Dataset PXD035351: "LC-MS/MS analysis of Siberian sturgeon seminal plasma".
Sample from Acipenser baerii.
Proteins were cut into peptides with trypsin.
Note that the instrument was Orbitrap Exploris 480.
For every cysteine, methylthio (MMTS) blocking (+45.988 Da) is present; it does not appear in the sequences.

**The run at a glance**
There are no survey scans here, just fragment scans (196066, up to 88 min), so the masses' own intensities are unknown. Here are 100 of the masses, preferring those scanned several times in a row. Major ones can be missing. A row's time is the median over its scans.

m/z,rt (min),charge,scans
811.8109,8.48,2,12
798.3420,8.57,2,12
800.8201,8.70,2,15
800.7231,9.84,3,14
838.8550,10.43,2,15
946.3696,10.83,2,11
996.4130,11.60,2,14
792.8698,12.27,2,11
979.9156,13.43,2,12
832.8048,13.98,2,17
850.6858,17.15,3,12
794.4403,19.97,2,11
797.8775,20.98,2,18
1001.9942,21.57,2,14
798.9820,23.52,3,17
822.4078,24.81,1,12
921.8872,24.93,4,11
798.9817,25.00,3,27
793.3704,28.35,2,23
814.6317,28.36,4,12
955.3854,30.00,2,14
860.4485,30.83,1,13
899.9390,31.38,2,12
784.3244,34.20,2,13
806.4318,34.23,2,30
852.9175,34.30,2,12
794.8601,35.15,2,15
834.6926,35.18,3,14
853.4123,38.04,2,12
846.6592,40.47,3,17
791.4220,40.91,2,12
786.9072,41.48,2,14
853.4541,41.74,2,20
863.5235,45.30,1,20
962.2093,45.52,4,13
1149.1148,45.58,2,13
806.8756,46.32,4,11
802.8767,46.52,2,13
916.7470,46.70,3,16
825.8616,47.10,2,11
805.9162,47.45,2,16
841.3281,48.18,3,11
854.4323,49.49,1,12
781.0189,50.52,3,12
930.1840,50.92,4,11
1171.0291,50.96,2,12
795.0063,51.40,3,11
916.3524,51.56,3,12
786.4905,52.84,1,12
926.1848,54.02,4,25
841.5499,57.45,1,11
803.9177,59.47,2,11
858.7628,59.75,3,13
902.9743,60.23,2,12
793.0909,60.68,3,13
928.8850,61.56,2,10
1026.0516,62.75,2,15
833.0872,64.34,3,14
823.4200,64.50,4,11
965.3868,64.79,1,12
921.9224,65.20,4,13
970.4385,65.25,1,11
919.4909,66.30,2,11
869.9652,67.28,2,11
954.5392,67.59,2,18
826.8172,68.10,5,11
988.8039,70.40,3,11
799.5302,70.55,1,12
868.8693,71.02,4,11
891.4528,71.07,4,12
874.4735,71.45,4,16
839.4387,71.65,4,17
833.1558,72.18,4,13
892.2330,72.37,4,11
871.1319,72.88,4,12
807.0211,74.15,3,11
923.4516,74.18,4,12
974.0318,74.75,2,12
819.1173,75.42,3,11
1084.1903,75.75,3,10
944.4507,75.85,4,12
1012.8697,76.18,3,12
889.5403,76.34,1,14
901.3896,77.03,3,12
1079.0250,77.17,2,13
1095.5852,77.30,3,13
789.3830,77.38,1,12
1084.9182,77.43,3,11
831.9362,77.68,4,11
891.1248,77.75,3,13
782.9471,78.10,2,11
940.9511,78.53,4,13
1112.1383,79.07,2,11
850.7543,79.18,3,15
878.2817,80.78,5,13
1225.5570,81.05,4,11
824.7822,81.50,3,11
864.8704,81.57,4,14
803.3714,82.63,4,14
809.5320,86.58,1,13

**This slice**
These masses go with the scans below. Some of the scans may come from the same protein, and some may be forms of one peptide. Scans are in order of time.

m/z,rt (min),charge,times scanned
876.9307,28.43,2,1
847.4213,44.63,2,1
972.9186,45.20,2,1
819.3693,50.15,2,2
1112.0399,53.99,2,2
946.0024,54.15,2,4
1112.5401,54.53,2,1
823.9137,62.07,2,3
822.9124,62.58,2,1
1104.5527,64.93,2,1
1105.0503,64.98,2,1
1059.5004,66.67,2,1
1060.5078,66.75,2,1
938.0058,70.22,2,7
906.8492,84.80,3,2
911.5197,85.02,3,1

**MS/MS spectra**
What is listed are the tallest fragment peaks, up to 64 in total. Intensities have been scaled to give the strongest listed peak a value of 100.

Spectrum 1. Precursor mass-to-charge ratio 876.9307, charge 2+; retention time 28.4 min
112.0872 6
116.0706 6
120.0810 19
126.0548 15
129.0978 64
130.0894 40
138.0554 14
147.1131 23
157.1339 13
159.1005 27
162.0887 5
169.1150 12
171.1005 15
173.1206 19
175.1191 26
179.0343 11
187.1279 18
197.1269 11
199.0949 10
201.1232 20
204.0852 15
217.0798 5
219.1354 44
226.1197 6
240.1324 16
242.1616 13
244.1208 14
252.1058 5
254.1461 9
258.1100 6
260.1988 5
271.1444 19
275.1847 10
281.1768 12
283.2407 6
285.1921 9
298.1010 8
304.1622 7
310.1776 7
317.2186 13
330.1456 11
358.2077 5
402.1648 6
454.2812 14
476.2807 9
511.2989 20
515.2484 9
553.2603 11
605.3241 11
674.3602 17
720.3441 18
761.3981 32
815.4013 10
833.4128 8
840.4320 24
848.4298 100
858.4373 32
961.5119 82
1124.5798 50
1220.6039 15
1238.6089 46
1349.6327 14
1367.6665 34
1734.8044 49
Candidates, best first:
* LSGQENYLSSYGHGIK	99%
Protein: Cochlin (EOD39_21598, A0A444US97, Acipenser ruthenus)
What each peak is: 147.11 y1, 260.20 y2, 317.22 y3, 454.28 y4, 511.30 y5, 674.36 y6, 761.40 y7, 848.43 y8, 961.51 y9, 1124.58 y10, 1238.61 y11, 1367.67 y12, 201.12 b2, 515.25 b5, 1220.60 y11-H2O, 1349.63 y12-H2O, 240.13 b3-H2O, 258.11 internal QE, 402.16 internal SGQE

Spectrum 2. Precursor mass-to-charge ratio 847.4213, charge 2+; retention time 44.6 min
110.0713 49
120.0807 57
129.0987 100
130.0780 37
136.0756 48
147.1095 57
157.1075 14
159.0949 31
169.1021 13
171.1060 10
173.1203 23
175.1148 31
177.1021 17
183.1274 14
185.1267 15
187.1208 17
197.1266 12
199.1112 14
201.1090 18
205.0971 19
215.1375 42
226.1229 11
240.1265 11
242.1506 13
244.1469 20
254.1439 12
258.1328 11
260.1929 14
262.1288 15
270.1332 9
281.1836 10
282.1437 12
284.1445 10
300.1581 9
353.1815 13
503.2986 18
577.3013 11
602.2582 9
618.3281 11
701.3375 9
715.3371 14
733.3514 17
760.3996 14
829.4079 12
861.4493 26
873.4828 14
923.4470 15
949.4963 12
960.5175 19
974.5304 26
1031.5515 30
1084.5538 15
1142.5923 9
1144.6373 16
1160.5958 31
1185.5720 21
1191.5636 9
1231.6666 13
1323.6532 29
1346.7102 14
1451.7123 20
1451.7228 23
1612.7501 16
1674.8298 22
Candidates, best first:
* EIGAYEAVKDDGWLK	99%
Protein: Malate dehydrogenase (MDH1, A0AAD8LND3, Acipenser oxyrinchus)
What each peak is: 260.19 y2, 503.30 y4, 618.33 y5, 733.35 y6, 861.45 y7, 960.52 y8, 1031.55 y9, 1160.60 y10, 1323.65 y11, 1451.71 y13, 300.16 b3, 1191.56 b11, 715.34 y6-H2O, 1142.59 y10-H2O, 282.14 b3-H2O, 353.18 b4-H2O, 215.14 a2, 242.15 internal IGA, 136.08 imm. Y

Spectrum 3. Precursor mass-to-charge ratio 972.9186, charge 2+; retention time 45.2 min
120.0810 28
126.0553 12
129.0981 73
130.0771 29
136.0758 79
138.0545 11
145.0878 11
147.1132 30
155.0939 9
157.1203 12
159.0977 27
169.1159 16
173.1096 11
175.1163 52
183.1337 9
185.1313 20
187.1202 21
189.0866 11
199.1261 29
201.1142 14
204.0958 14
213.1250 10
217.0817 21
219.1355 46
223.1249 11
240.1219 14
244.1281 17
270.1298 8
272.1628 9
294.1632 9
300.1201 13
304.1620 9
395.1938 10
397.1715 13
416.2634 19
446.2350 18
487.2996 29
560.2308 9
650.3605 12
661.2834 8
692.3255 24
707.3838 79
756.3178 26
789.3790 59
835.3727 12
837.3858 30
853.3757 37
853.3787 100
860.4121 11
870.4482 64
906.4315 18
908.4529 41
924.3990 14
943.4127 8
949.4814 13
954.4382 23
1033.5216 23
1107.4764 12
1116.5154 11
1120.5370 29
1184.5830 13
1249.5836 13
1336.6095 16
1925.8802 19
Candidates, best first: unassigned

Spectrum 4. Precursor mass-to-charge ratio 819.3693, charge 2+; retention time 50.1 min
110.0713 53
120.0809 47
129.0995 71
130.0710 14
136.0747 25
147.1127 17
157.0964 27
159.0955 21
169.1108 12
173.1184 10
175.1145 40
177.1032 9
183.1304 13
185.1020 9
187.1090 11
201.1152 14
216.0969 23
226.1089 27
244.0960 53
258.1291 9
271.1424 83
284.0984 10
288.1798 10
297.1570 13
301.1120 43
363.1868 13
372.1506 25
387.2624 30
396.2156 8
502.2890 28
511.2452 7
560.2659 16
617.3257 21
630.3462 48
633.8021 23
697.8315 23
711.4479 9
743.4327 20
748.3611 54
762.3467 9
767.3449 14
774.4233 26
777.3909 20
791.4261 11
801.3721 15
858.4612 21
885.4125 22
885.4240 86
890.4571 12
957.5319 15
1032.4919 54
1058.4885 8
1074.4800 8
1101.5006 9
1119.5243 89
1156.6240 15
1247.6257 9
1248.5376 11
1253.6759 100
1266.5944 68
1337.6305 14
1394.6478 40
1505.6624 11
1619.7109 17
Candidates, best first:
* NEGAFSFHMDDVIR	99%
Protein: N-acetylmuramoyl-L-alanine amidase (AOXY_G29207, A0AAD8FSC7, Acipenser oxyrinchus)
What each peak is: 617.33 y5, 748.36 y6, 885.42 y7, 1032.49 y8, 1119.52 y9, 560.27 y9++, 1266.59 y10, 633.80 y10++, 1337.63 y11, 1394.65 y12, 697.83 y12++, 762.35 y13++, 244.10 b2, 301.11 b3, 372.15 b4, 1101.50 y9-H2O, 216.10 a2, 110.07 imm. H, 120.08 imm. F

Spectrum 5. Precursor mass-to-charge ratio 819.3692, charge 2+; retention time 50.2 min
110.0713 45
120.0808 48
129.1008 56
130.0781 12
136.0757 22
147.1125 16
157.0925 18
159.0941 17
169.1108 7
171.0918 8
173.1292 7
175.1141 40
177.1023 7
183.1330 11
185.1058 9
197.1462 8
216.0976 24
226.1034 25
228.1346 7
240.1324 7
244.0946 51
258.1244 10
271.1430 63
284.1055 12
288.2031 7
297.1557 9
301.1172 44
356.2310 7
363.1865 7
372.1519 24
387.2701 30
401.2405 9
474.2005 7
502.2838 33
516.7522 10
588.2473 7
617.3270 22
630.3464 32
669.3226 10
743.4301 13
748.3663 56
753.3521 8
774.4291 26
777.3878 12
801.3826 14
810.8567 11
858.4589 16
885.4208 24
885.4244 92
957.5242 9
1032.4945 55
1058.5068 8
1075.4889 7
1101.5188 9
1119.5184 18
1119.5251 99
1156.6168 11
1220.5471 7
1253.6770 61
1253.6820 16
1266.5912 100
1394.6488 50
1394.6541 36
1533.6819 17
Same precursor as scan 4 and at about the same time. Shared peaks include that scan's b4, y5, y6, y7, y8, y9, y10 and y12.
Candidates, best first:
* NEGAFSFHMDDVIR	99%
Protein: N-acetylmuramoyl-L-alanine amidase (AOXY_G29207, A0AAD8FSC7, Acipenser oxyrinchus)
What each peak is: 288.20 y2, 387.27 y3, 617.33 y5, 748.37 y6, 885.42 y7, 1032.49 y8, 516.75 y8++, 1119.53 y9, 1266.59 y10, 669.32 y11++, 1394.65 y12, 244.09 b2, 301.12 b3, 372.15 b4, 1101.52 y9-H2O, 753.35 y13-H2O++, 588.25 b6-H2O, 216.10 a2, 810.86 parent-NH3++, 110.07 imm. H, 120.08 imm. F

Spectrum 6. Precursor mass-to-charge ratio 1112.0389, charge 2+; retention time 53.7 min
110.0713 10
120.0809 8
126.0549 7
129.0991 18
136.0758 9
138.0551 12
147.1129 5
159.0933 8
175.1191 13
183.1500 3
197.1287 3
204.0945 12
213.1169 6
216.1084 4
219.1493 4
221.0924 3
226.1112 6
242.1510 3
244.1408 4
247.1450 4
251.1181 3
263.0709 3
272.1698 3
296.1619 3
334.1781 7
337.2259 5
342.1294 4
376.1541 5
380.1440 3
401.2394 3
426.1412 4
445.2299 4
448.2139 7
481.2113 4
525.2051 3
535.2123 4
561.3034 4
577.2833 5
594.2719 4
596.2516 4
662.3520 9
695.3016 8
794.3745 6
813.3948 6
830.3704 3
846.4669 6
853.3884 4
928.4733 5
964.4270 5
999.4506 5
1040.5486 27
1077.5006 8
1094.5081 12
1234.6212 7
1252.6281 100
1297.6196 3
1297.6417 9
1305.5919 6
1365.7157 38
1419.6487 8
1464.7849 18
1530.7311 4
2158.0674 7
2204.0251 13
Candidates, best first:
* GYLM[+15.9949]DYVLPDGHAITLGSER	99%
Protein: Actin-3-like (ACT1, A0AAD8CV66, Acipenser oxyrinchus)
What each peak is: 175.12 y1, 448.21 y4, 561.30 y5, 662.35 y6, 846.47 y8, 1040.55 y10, 1252.63 y12, 1365.72 y13, 1464.78 y14, 221.09 b2, 334.18 b3, 481.21 b4, 1234.62 y12-H2O, 695.30 b6-CH4SO, 794.37 b7-CH4SO, 263.07 internal M[+15.9949]D, 376.15 internal LM[+15.9949]D, 525.21 internal M[+15.9949]DYV, 110.07 imm. H, 136.08 imm. Y

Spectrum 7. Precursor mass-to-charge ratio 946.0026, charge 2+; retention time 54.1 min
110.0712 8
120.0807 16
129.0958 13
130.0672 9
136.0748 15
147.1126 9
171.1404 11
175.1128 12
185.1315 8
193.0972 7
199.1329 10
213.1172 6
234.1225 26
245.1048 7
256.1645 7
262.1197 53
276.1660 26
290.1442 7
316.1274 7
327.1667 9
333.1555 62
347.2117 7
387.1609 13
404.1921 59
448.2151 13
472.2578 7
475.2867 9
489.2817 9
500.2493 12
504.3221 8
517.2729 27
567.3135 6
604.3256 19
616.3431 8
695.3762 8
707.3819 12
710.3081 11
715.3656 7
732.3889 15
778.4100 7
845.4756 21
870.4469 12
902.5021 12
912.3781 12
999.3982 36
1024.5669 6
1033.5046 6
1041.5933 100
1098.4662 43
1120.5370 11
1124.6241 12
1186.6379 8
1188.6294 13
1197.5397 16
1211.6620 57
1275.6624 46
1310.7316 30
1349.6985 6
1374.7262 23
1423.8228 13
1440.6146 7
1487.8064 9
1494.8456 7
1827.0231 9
Candidates, best first:
* NFAALVSM[+15.9949]PVLQEQTVK	99%
Protein: N-acetylmuramoyl-L-alanine amidase (AOXY_G29207, A0AAD8FSC7, Acipenser oxyrinchus)
What each peak is: 147.11 y1, 475.29 y4, 604.33 y5, 732.39 y6, 845.48 y7, 1041.59 y9, 1188.63 y10, 1275.66 y11, 1374.73 y12, 1487.81 y13, 262.12 b2, 333.16 b3, 404.19 b4, 517.27 b5, 616.34 b6, 715.37 y6-NH3, 1024.57 y9-NH3, 1124.62 y10-CH4SO, 1211.66 y11-CH4SO, 1310.73 y12-CH4SO, 1423.82 y13-CH4SO, 1494.85 y14-CH4SO, 316.13 b3-NH3, 387.16 b4-NH3, 500.25 b5-NH3, 234.12 a2, 489.28 a5, 256.16 internal AAL, 567.31 internal PVLQE, 695.38 internal PVLQEQ, 120.08 imm. F

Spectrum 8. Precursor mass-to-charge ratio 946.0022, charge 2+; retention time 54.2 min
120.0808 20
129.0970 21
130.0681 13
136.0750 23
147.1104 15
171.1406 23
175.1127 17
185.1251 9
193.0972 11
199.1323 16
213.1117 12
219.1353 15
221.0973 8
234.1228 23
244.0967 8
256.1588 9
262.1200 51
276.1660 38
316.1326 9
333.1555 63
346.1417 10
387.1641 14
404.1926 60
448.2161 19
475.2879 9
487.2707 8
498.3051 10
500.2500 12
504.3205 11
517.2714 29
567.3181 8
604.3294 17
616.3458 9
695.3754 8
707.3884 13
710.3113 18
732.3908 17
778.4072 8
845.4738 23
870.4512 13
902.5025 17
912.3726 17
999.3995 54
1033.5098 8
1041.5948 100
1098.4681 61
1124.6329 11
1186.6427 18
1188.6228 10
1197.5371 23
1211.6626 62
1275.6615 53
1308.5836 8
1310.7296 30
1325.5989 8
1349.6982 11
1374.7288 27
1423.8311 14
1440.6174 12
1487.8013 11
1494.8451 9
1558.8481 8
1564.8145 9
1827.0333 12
The same precursor as scan 7 and at about the same time. Recurring here: scan 7's y5, y6, y7, y9, y10, y11, y12 and y13.
Candidates, best first:
* NFAALVSM[+15.9949]PVLQEQTVK	99%
Protein: N-acetylmuramoyl-L-alanine amidase (AOXY_G29207, A0AAD8FSC7, Acipenser oxyrinchus)
What each peak is: 147.11 y1, 475.29 y4, 604.33 y5, 732.39 y6, 845.47 y7, 1041.59 y9, 1188.62 y10, 1275.66 y11, 1374.73 y12, 1487.80 y13, 1558.85 y14, 262.12 b2, 333.16 b3, 404.19 b4, 517.27 b5, 616.35 b6, 1124.63 y10-CH4SO, 1211.66 y11-CH4SO, 1310.73 y12-CH4SO, 1494.85 y14-CH4SO, 316.13 b3-NH3, 387.16 b4-NH3, 500.25 b5-NH3, 234.12 a2, 695.38 internal PVLQEQ, 120.08 imm. F

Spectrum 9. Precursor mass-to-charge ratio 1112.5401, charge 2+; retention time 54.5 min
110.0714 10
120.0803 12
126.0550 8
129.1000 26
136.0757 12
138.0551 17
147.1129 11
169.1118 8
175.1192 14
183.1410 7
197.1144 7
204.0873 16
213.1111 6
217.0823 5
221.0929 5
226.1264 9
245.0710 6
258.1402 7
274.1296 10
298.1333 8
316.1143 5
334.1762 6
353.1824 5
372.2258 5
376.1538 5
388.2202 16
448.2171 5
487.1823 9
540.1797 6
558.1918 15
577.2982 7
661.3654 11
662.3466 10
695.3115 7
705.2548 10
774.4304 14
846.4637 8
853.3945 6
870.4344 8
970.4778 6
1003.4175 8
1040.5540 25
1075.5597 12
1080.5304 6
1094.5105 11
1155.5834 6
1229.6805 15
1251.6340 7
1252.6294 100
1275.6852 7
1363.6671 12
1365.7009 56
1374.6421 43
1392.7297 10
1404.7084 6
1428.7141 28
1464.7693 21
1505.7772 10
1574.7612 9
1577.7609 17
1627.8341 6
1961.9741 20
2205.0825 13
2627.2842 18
Candidates, best first:
* GYLM[+15.9949]DYVLPDGHAITLGSER selected as M+1	99%
Protein: Actin-3-like (ACT1, A0AAD8CV66, Acipenser oxyrinchus)
What each peak is: 175.12 y1, 448.22 y4, 662.35 y6, 846.46 y8, 1040.55 y10, 1155.58 y11, 1252.63 y12, 1365.70 y13, 1464.77 y14, 1627.83 y15, 221.09 b2, 334.18 b3, 376.15 internal LM[+15.9949]D, 110.07 imm. H, 136.08 imm. Y

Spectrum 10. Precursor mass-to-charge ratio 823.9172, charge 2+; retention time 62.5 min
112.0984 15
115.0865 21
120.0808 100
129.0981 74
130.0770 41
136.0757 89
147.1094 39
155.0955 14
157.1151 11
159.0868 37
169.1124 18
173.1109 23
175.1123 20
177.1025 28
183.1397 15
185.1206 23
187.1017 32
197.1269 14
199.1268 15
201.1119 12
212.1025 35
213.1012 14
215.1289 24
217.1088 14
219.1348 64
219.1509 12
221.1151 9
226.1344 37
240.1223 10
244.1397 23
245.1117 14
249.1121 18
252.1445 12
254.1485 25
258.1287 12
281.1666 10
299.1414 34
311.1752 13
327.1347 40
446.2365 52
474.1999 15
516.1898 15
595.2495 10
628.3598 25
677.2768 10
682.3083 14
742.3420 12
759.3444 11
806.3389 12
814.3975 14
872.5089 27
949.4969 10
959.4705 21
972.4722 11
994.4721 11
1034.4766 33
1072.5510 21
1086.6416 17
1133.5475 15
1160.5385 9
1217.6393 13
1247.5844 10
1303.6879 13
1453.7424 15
Candidates, best first:
* YYFVLDSEPIDVGK selected as M+2	60%
Protein: Fibrillin-1-like (THBS1, A0AAD8CZI5, Acipenser oxyrinchus), if the peptide is right
What each peak is: 628.36 y6, 959.47 y9, 1072.55 y10, 327.13 b2, 474.20 b3, 299.14 a2, 814.40 parent-NH3++, 120.08 imm. F, 136.08 imm. Y

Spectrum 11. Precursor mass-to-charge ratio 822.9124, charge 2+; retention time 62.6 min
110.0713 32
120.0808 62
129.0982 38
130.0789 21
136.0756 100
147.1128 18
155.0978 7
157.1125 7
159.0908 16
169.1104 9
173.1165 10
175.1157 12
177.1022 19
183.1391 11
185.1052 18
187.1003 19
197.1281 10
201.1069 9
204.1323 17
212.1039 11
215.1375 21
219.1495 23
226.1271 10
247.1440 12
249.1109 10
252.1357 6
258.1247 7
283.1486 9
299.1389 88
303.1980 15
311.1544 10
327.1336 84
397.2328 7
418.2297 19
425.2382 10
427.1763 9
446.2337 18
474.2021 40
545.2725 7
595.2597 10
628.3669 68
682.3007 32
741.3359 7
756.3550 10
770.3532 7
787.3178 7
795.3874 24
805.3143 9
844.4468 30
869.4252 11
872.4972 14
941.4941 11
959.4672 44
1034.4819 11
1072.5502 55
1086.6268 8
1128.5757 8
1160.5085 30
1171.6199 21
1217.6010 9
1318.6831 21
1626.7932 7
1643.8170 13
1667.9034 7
Candidates, best first:
* YYFVLDSEPIDVGK	99%
Protein: Fibrillin-1-like (THBS1, A0AAD8CZI5, Acipenser oxyrinchus)
What each peak is: 147.11 y1, 204.13 y2, 418.23 y4, 628.37 y6, 844.45 y8, 959.47 y9, 1072.55 y10, 1171.62 y11, 1318.68 y12, 327.13 b2, 474.20 b3, 299.14 a2, 219.15 internal FV-CO, 247.14 internal FV, 425.24 internal PIDV, 120.08 imm. F, 136.08 imm. Y

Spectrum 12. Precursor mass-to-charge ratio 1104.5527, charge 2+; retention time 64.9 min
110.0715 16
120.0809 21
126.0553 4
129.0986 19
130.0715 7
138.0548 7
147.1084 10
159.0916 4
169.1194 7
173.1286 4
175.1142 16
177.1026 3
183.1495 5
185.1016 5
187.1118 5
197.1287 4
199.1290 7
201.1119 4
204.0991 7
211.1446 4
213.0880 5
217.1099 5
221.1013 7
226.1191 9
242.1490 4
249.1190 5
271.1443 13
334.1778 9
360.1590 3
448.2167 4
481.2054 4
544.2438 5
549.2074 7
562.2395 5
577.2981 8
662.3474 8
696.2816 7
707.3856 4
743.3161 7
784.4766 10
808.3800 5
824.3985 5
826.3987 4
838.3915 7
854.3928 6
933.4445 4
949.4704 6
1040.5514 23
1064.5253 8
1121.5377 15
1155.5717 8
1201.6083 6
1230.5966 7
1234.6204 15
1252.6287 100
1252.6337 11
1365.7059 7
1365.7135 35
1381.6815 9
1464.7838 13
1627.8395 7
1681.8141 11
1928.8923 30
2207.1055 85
Candidates, best first:
* GYLMDYVLPDGHAITLGSER selected as M+1	90%
Protein: Actin-3-like (ACT1, A0AAD8CV66, Acipenser oxyrinchus)
What each peak is: 448.22 y4, 662.35 y6, 1040.55 y10, 1155.57 y11, 1252.63 y12, 1365.71 y13, 1464.78 y14, 1627.84 y15, 334.18 b3, 743.32 b6, 1234.62 y12-H2O, 562.24 b5-H2O, 360.16 internal LMD, 110.07 imm. H

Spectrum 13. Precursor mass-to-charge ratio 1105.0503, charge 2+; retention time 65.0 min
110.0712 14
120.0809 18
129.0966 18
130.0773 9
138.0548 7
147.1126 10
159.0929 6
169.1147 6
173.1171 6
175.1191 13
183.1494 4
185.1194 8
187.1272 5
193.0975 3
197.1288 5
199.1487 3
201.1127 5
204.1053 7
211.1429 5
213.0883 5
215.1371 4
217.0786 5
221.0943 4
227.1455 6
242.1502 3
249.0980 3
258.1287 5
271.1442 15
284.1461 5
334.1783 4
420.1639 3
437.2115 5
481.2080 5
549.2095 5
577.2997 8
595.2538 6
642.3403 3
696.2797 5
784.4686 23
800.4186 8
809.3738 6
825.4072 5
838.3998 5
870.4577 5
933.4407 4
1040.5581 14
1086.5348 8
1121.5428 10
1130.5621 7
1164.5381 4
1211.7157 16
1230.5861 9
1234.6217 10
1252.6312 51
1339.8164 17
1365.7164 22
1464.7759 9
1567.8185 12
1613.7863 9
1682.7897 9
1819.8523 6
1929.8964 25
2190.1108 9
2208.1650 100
Candidates, best first:
* GYLMDYVLPDGHAITLGSER selected as M+2	90%
Protein: Actin-3-like (ACT1, A0AAD8CV66, Acipenser oxyrinchus)
What each peak is: 175.12 y1, 1040.56 y10, 1252.63 y12, 1365.72 y13, 1464.78 y14, 221.09 b2, 334.18 b3, 1234.62 y12-H2O, 193.10 a2, 110.07 imm. H

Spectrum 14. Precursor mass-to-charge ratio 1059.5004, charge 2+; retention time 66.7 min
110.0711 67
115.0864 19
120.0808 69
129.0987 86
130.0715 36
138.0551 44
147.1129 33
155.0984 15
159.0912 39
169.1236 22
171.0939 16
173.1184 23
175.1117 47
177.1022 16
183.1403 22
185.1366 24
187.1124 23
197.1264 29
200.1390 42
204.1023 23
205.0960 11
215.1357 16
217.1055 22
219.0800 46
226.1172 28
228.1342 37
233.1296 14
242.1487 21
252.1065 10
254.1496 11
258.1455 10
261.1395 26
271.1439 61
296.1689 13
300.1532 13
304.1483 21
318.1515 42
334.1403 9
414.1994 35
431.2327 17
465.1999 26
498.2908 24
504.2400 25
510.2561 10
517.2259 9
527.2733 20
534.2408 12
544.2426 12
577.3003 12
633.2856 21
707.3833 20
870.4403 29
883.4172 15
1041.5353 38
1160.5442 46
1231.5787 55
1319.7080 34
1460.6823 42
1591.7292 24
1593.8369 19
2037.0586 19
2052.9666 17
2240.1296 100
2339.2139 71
Candidates, best first:
* NIADLMTQAGVEEIEGGENK	90%
Protein: Heat shock factor-binding protein 1 (AOXY_G16855, A0AAD8D4L6, Acipenser oxyrinchus)
What each peak is: 147.11 y1, 504.24 y5, 633.29 y6, 1160.54 y11, 1231.58 y12, 1460.68 y14, 1591.73 y15, 228.13 b2, 414.20 b4, 510.26 b5-NH3, 200.14 a2, 300.15 internal IAD

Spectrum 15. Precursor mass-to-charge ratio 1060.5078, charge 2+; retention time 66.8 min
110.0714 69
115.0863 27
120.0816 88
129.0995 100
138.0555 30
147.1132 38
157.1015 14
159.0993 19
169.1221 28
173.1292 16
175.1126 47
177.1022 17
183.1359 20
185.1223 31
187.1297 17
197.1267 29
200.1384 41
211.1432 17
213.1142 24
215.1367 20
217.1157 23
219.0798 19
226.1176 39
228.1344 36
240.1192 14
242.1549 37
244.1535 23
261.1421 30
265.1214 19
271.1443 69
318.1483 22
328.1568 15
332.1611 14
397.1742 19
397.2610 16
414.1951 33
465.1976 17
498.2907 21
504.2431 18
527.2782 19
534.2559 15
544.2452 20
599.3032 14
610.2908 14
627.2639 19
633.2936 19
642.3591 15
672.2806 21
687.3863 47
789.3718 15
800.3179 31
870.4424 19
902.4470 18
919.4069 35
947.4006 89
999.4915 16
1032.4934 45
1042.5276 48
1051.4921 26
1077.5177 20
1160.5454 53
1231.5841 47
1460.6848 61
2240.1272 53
Candidates, best first:
* NIADLMTQAGVEEIEGGENK selected as M+2	90%
Protein: Heat shock factor-binding protein 1 (AOXY_G16855, A0AAD8D4L6, Acipenser oxyrinchus)
What each peak is: 147.11 y1, 504.24 y5, 1160.55 y11, 1231.58 y12, 1460.68 y14, 228.13 b2, 414.20 b4, 527.28 b5, 397.17 b4-NH3, 200.14 a2

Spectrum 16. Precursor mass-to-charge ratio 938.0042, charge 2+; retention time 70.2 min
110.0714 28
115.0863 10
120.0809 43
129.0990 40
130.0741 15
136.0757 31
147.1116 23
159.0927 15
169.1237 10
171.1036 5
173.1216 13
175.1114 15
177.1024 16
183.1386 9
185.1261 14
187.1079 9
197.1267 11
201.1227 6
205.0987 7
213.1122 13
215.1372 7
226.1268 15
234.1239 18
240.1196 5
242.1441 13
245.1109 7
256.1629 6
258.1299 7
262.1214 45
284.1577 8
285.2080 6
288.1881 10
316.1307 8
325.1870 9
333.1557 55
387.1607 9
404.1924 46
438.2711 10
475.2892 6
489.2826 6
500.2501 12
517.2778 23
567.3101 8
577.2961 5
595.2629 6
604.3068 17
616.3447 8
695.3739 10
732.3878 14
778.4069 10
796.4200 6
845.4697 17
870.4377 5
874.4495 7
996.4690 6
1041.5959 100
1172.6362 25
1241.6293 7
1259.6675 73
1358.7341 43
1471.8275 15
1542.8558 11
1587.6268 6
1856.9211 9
Relative to scan 8, the neutral mass is about 16.00 Da lighter. Shared peaks include that scan's b4, b5, b6, y1, y4, y6, y7 and y9. Moved by the same mass: scan 8's y10 to 1172.64, y11 to 1259.67, y12 to 1358.73, y13 to 1471.83, y14 to 1542.86.
Candidates, best first:
* NFAALVSMPVLQEQTVK	99%
Protein: N-acetylmuramoyl-L-alanine amidase (AOXY_G29207, A0AAD8FSC7, Acipenser oxyrinchus)
What each peak is: 147.11 y1, 475.29 y4, 732.39 y6, 845.47 y7, 1041.60 y9, 1172.64 y10, 1259.67 y11, 1358.73 y12, 1471.83 y13, 1542.86 y14, 262.12 b2, 333.16 b3, 404.19 b4, 517.28 b5, 616.34 b6, 316.13 b3-NH3, 500.25 b5-NH3, 234.12 a2, 489.28 a5, 187.11 internal VS, 197.13 internal PV, 201.12 internal TV, 438.27 internal PVLQ, 567.31 internal PVLQE, 695.37 internal PVLQEQ, 120.08 imm. F

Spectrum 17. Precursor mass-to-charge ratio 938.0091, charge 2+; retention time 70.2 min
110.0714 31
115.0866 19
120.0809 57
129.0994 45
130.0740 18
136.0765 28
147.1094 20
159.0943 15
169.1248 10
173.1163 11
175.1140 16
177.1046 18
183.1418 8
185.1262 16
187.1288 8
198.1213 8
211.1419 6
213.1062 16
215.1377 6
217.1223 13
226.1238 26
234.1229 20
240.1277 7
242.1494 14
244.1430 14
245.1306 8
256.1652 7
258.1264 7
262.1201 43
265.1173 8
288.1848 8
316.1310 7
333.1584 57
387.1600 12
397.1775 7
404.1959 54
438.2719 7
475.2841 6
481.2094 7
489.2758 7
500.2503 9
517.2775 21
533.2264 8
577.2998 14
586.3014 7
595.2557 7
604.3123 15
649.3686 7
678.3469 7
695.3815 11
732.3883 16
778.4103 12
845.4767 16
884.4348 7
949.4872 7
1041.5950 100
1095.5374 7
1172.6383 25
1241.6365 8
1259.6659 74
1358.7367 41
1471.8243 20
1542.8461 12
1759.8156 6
Same precursor as scan 16 and at about the same time. The peaks in common include that scan's y6, y7, y9, y10, y11, y12, y13 and y14.
Candidates, best first:
* NFAALVSMPVLQEQTVK	99%
Protein: N-acetylmuramoyl-L-alanine amidase (AOXY_G29207, A0AAD8FSC7, Acipenser oxyrinchus)
What each peak is: 475.28 y4, 732.39 y6, 845.48 y7, 1041.60 y9, 1172.64 y10, 1259.67 y11, 1358.74 y12, 1471.82 y13, 1542.85 y14, 262.12 b2, 333.16 b3, 404.20 b4, 517.28 b5, 316.13 b3-NH3, 387.16 b4-NH3, 500.25 b5-NH3, 234.12 a2, 242.15 internal LQ, 256.17 internal AAL, 438.27 internal PVLQ, 120.08 imm. F

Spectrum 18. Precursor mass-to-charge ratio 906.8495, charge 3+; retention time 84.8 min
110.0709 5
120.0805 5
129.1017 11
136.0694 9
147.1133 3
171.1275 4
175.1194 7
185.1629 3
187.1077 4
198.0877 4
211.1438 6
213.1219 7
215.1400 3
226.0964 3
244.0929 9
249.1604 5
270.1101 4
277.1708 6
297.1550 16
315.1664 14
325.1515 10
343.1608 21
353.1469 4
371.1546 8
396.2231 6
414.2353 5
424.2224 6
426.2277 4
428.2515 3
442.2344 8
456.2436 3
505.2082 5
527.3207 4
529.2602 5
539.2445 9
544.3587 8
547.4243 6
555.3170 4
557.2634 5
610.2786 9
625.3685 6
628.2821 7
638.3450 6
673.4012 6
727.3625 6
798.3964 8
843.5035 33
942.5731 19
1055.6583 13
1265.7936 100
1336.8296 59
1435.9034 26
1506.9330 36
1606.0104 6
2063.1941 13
Candidates, best first:
* EGGVVLTPDGTSVAVAPLLVGIEAGLKR	99%
Protein: N-acetylmuramoyl-L-alanine amidase (AOXY_G29207, A0AAD8FSC7, Acipenser oxyrinchus)
What each peak is: 175.12 y1, 544.36 y5, 673.40 y6, 843.50 y8, 942.57 y9, 1055.66 y10, 1265.79 y12, 1336.83 y13, 1435.90 y14, 1506.93 y15, 1606.01 y16, 2063.19 y21, 244.09 b3, 343.16 b4, 442.23 b5, 555.32 b6, 325.15 b4-H2O, 424.22 b5-H2O, 638.35 b7-H2O, 315.17 a4, 414.24 a5, 527.32 a6, 187.11 internal SV, 211.14 internal PL, 215.14 internal LT, 270.11 internal PDG, 371.15 internal TPDG

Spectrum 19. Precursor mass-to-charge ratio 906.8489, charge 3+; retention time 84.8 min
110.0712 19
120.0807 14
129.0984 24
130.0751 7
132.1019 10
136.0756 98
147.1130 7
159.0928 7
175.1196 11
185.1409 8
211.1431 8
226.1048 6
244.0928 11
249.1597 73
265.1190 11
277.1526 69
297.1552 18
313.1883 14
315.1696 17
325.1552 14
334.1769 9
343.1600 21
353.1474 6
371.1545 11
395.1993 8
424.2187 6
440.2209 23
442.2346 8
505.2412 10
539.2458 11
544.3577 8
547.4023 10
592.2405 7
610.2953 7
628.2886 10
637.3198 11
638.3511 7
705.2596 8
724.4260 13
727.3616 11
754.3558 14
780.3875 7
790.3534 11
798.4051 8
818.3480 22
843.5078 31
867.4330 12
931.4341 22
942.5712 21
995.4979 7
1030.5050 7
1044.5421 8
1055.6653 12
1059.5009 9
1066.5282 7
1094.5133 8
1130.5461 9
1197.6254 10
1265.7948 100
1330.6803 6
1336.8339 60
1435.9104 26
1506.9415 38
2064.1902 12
Same precursor as scan 18 and at about the same time. Recurring here: scan 18's y5, y8, y9, y10, y12, y13, y14 and y15.
Candidates, best first:
* EGGVVLTPDGTSVAVAPLLVGIEAGLKR	90%
Protein: N-acetylmuramoyl-L-alanine amidase (AOXY_G29207, A0AAD8FSC7, Acipenser oxyrinchus)
What each peak is: 175.12 y1, 544.36 y5, 843.51 y8, 942.57 y9, 1055.67 y10, 1265.79 y12, 1336.83 y13, 1435.91 y14, 1506.94 y15, 244.09 b3, 343.16 b4, 442.23 b5, 325.16 b4-H2O, 424.22 b5-H2O, 638.35 b7-H2O, 315.17 a4, 313.19 internal GGVV, 371.15 internal TPDG

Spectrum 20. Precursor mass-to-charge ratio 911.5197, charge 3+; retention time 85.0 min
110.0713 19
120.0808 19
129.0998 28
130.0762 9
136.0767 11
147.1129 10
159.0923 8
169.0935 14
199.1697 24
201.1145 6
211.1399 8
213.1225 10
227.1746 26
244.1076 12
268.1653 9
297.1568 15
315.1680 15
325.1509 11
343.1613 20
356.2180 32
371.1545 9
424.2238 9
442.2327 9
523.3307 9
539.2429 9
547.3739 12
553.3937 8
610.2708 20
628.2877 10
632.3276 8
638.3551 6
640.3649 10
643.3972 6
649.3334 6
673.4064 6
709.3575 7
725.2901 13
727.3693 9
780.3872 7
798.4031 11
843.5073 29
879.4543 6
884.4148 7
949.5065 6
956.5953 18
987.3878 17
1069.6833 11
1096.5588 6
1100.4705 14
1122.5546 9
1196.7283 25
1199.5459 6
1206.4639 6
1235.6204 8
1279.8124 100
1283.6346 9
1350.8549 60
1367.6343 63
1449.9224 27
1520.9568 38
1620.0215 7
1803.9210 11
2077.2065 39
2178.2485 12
Candidates, best first: not identified

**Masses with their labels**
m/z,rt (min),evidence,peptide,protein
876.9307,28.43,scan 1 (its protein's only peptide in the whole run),LSGQENYLSSYGHGIK,Cochlin (A0A444US97) (rests on one peptide)
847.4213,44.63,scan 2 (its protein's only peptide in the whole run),EIGAYEAVKDDGWLK,MDH1 (rests on one peptide)
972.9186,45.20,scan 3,unknown,-
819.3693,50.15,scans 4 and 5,NEGAFSFHMDDVIR,N-acetylmuramoyl-L-alanine amidase (A0AAD8FSC7)
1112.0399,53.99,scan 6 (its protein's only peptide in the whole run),GYLM[+15.9949]DYVLPDGHAITLGSER,ACT1 (rests on one peptide)
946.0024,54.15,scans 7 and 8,NFAALVSM[+15.9949]PVLQEQTVK,N-acetylmuramoyl-L-alanine amidase (A0AAD8FSC7)
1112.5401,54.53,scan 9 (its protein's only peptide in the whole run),GYLM[+15.9949]DYVLPDGHAITLGSER selected as M+1,ACT1 (rests on one peptide)
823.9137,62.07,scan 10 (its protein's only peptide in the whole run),YYFVLDSEPIDVGK selected as M+2 (uncertain),"THBS1, if the peptide is right (rests on one peptide)"
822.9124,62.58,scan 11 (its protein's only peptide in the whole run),YYFVLDSEPIDVGK,THBS1 (rests on one peptide)
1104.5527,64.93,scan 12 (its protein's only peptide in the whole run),GYLMDYVLPDGHAITLGSER selected as M+1,ACT1 (rests on one peptide)
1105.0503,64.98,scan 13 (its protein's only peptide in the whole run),GYLMDYVLPDGHAITLGSER selected as M+2,ACT1 (rests on one peptide)
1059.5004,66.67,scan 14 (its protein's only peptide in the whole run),NIADLMTQAGVEEIEGGENK,Heat shock factor-binding protein 1 (A0AAD8D4L6) (rests on one peptide)
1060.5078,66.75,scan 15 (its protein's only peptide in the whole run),NIADLMTQAGVEEIEGGENK selected as M+2,Heat shock factor-binding protein 1 (A0AAD8D4L6) (rests on one peptide)
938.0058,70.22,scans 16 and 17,NFAALVSMPVLQEQTVK,N-acetylmuramoyl-L-alanine amidase (A0AAD8FSC7)
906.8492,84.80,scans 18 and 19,EGGVVLTPDGTSVAVAPLLVGIEAGLKR,N-acetylmuramoyl-L-alanine amidase (A0AAD8FSC7)
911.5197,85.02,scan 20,unknown,-

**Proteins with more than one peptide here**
- Scans 4, 5, 7, 8, 16, 17, 18 and 19: 3 peptides of N-acetylmuramoyl-L-alanine amidase (AOXY_G29207, A0AAD8FSC7, Acipenser oxyrinchus). These scans cover residues 22-35, 571-598 and 715-731 of its 944 residues.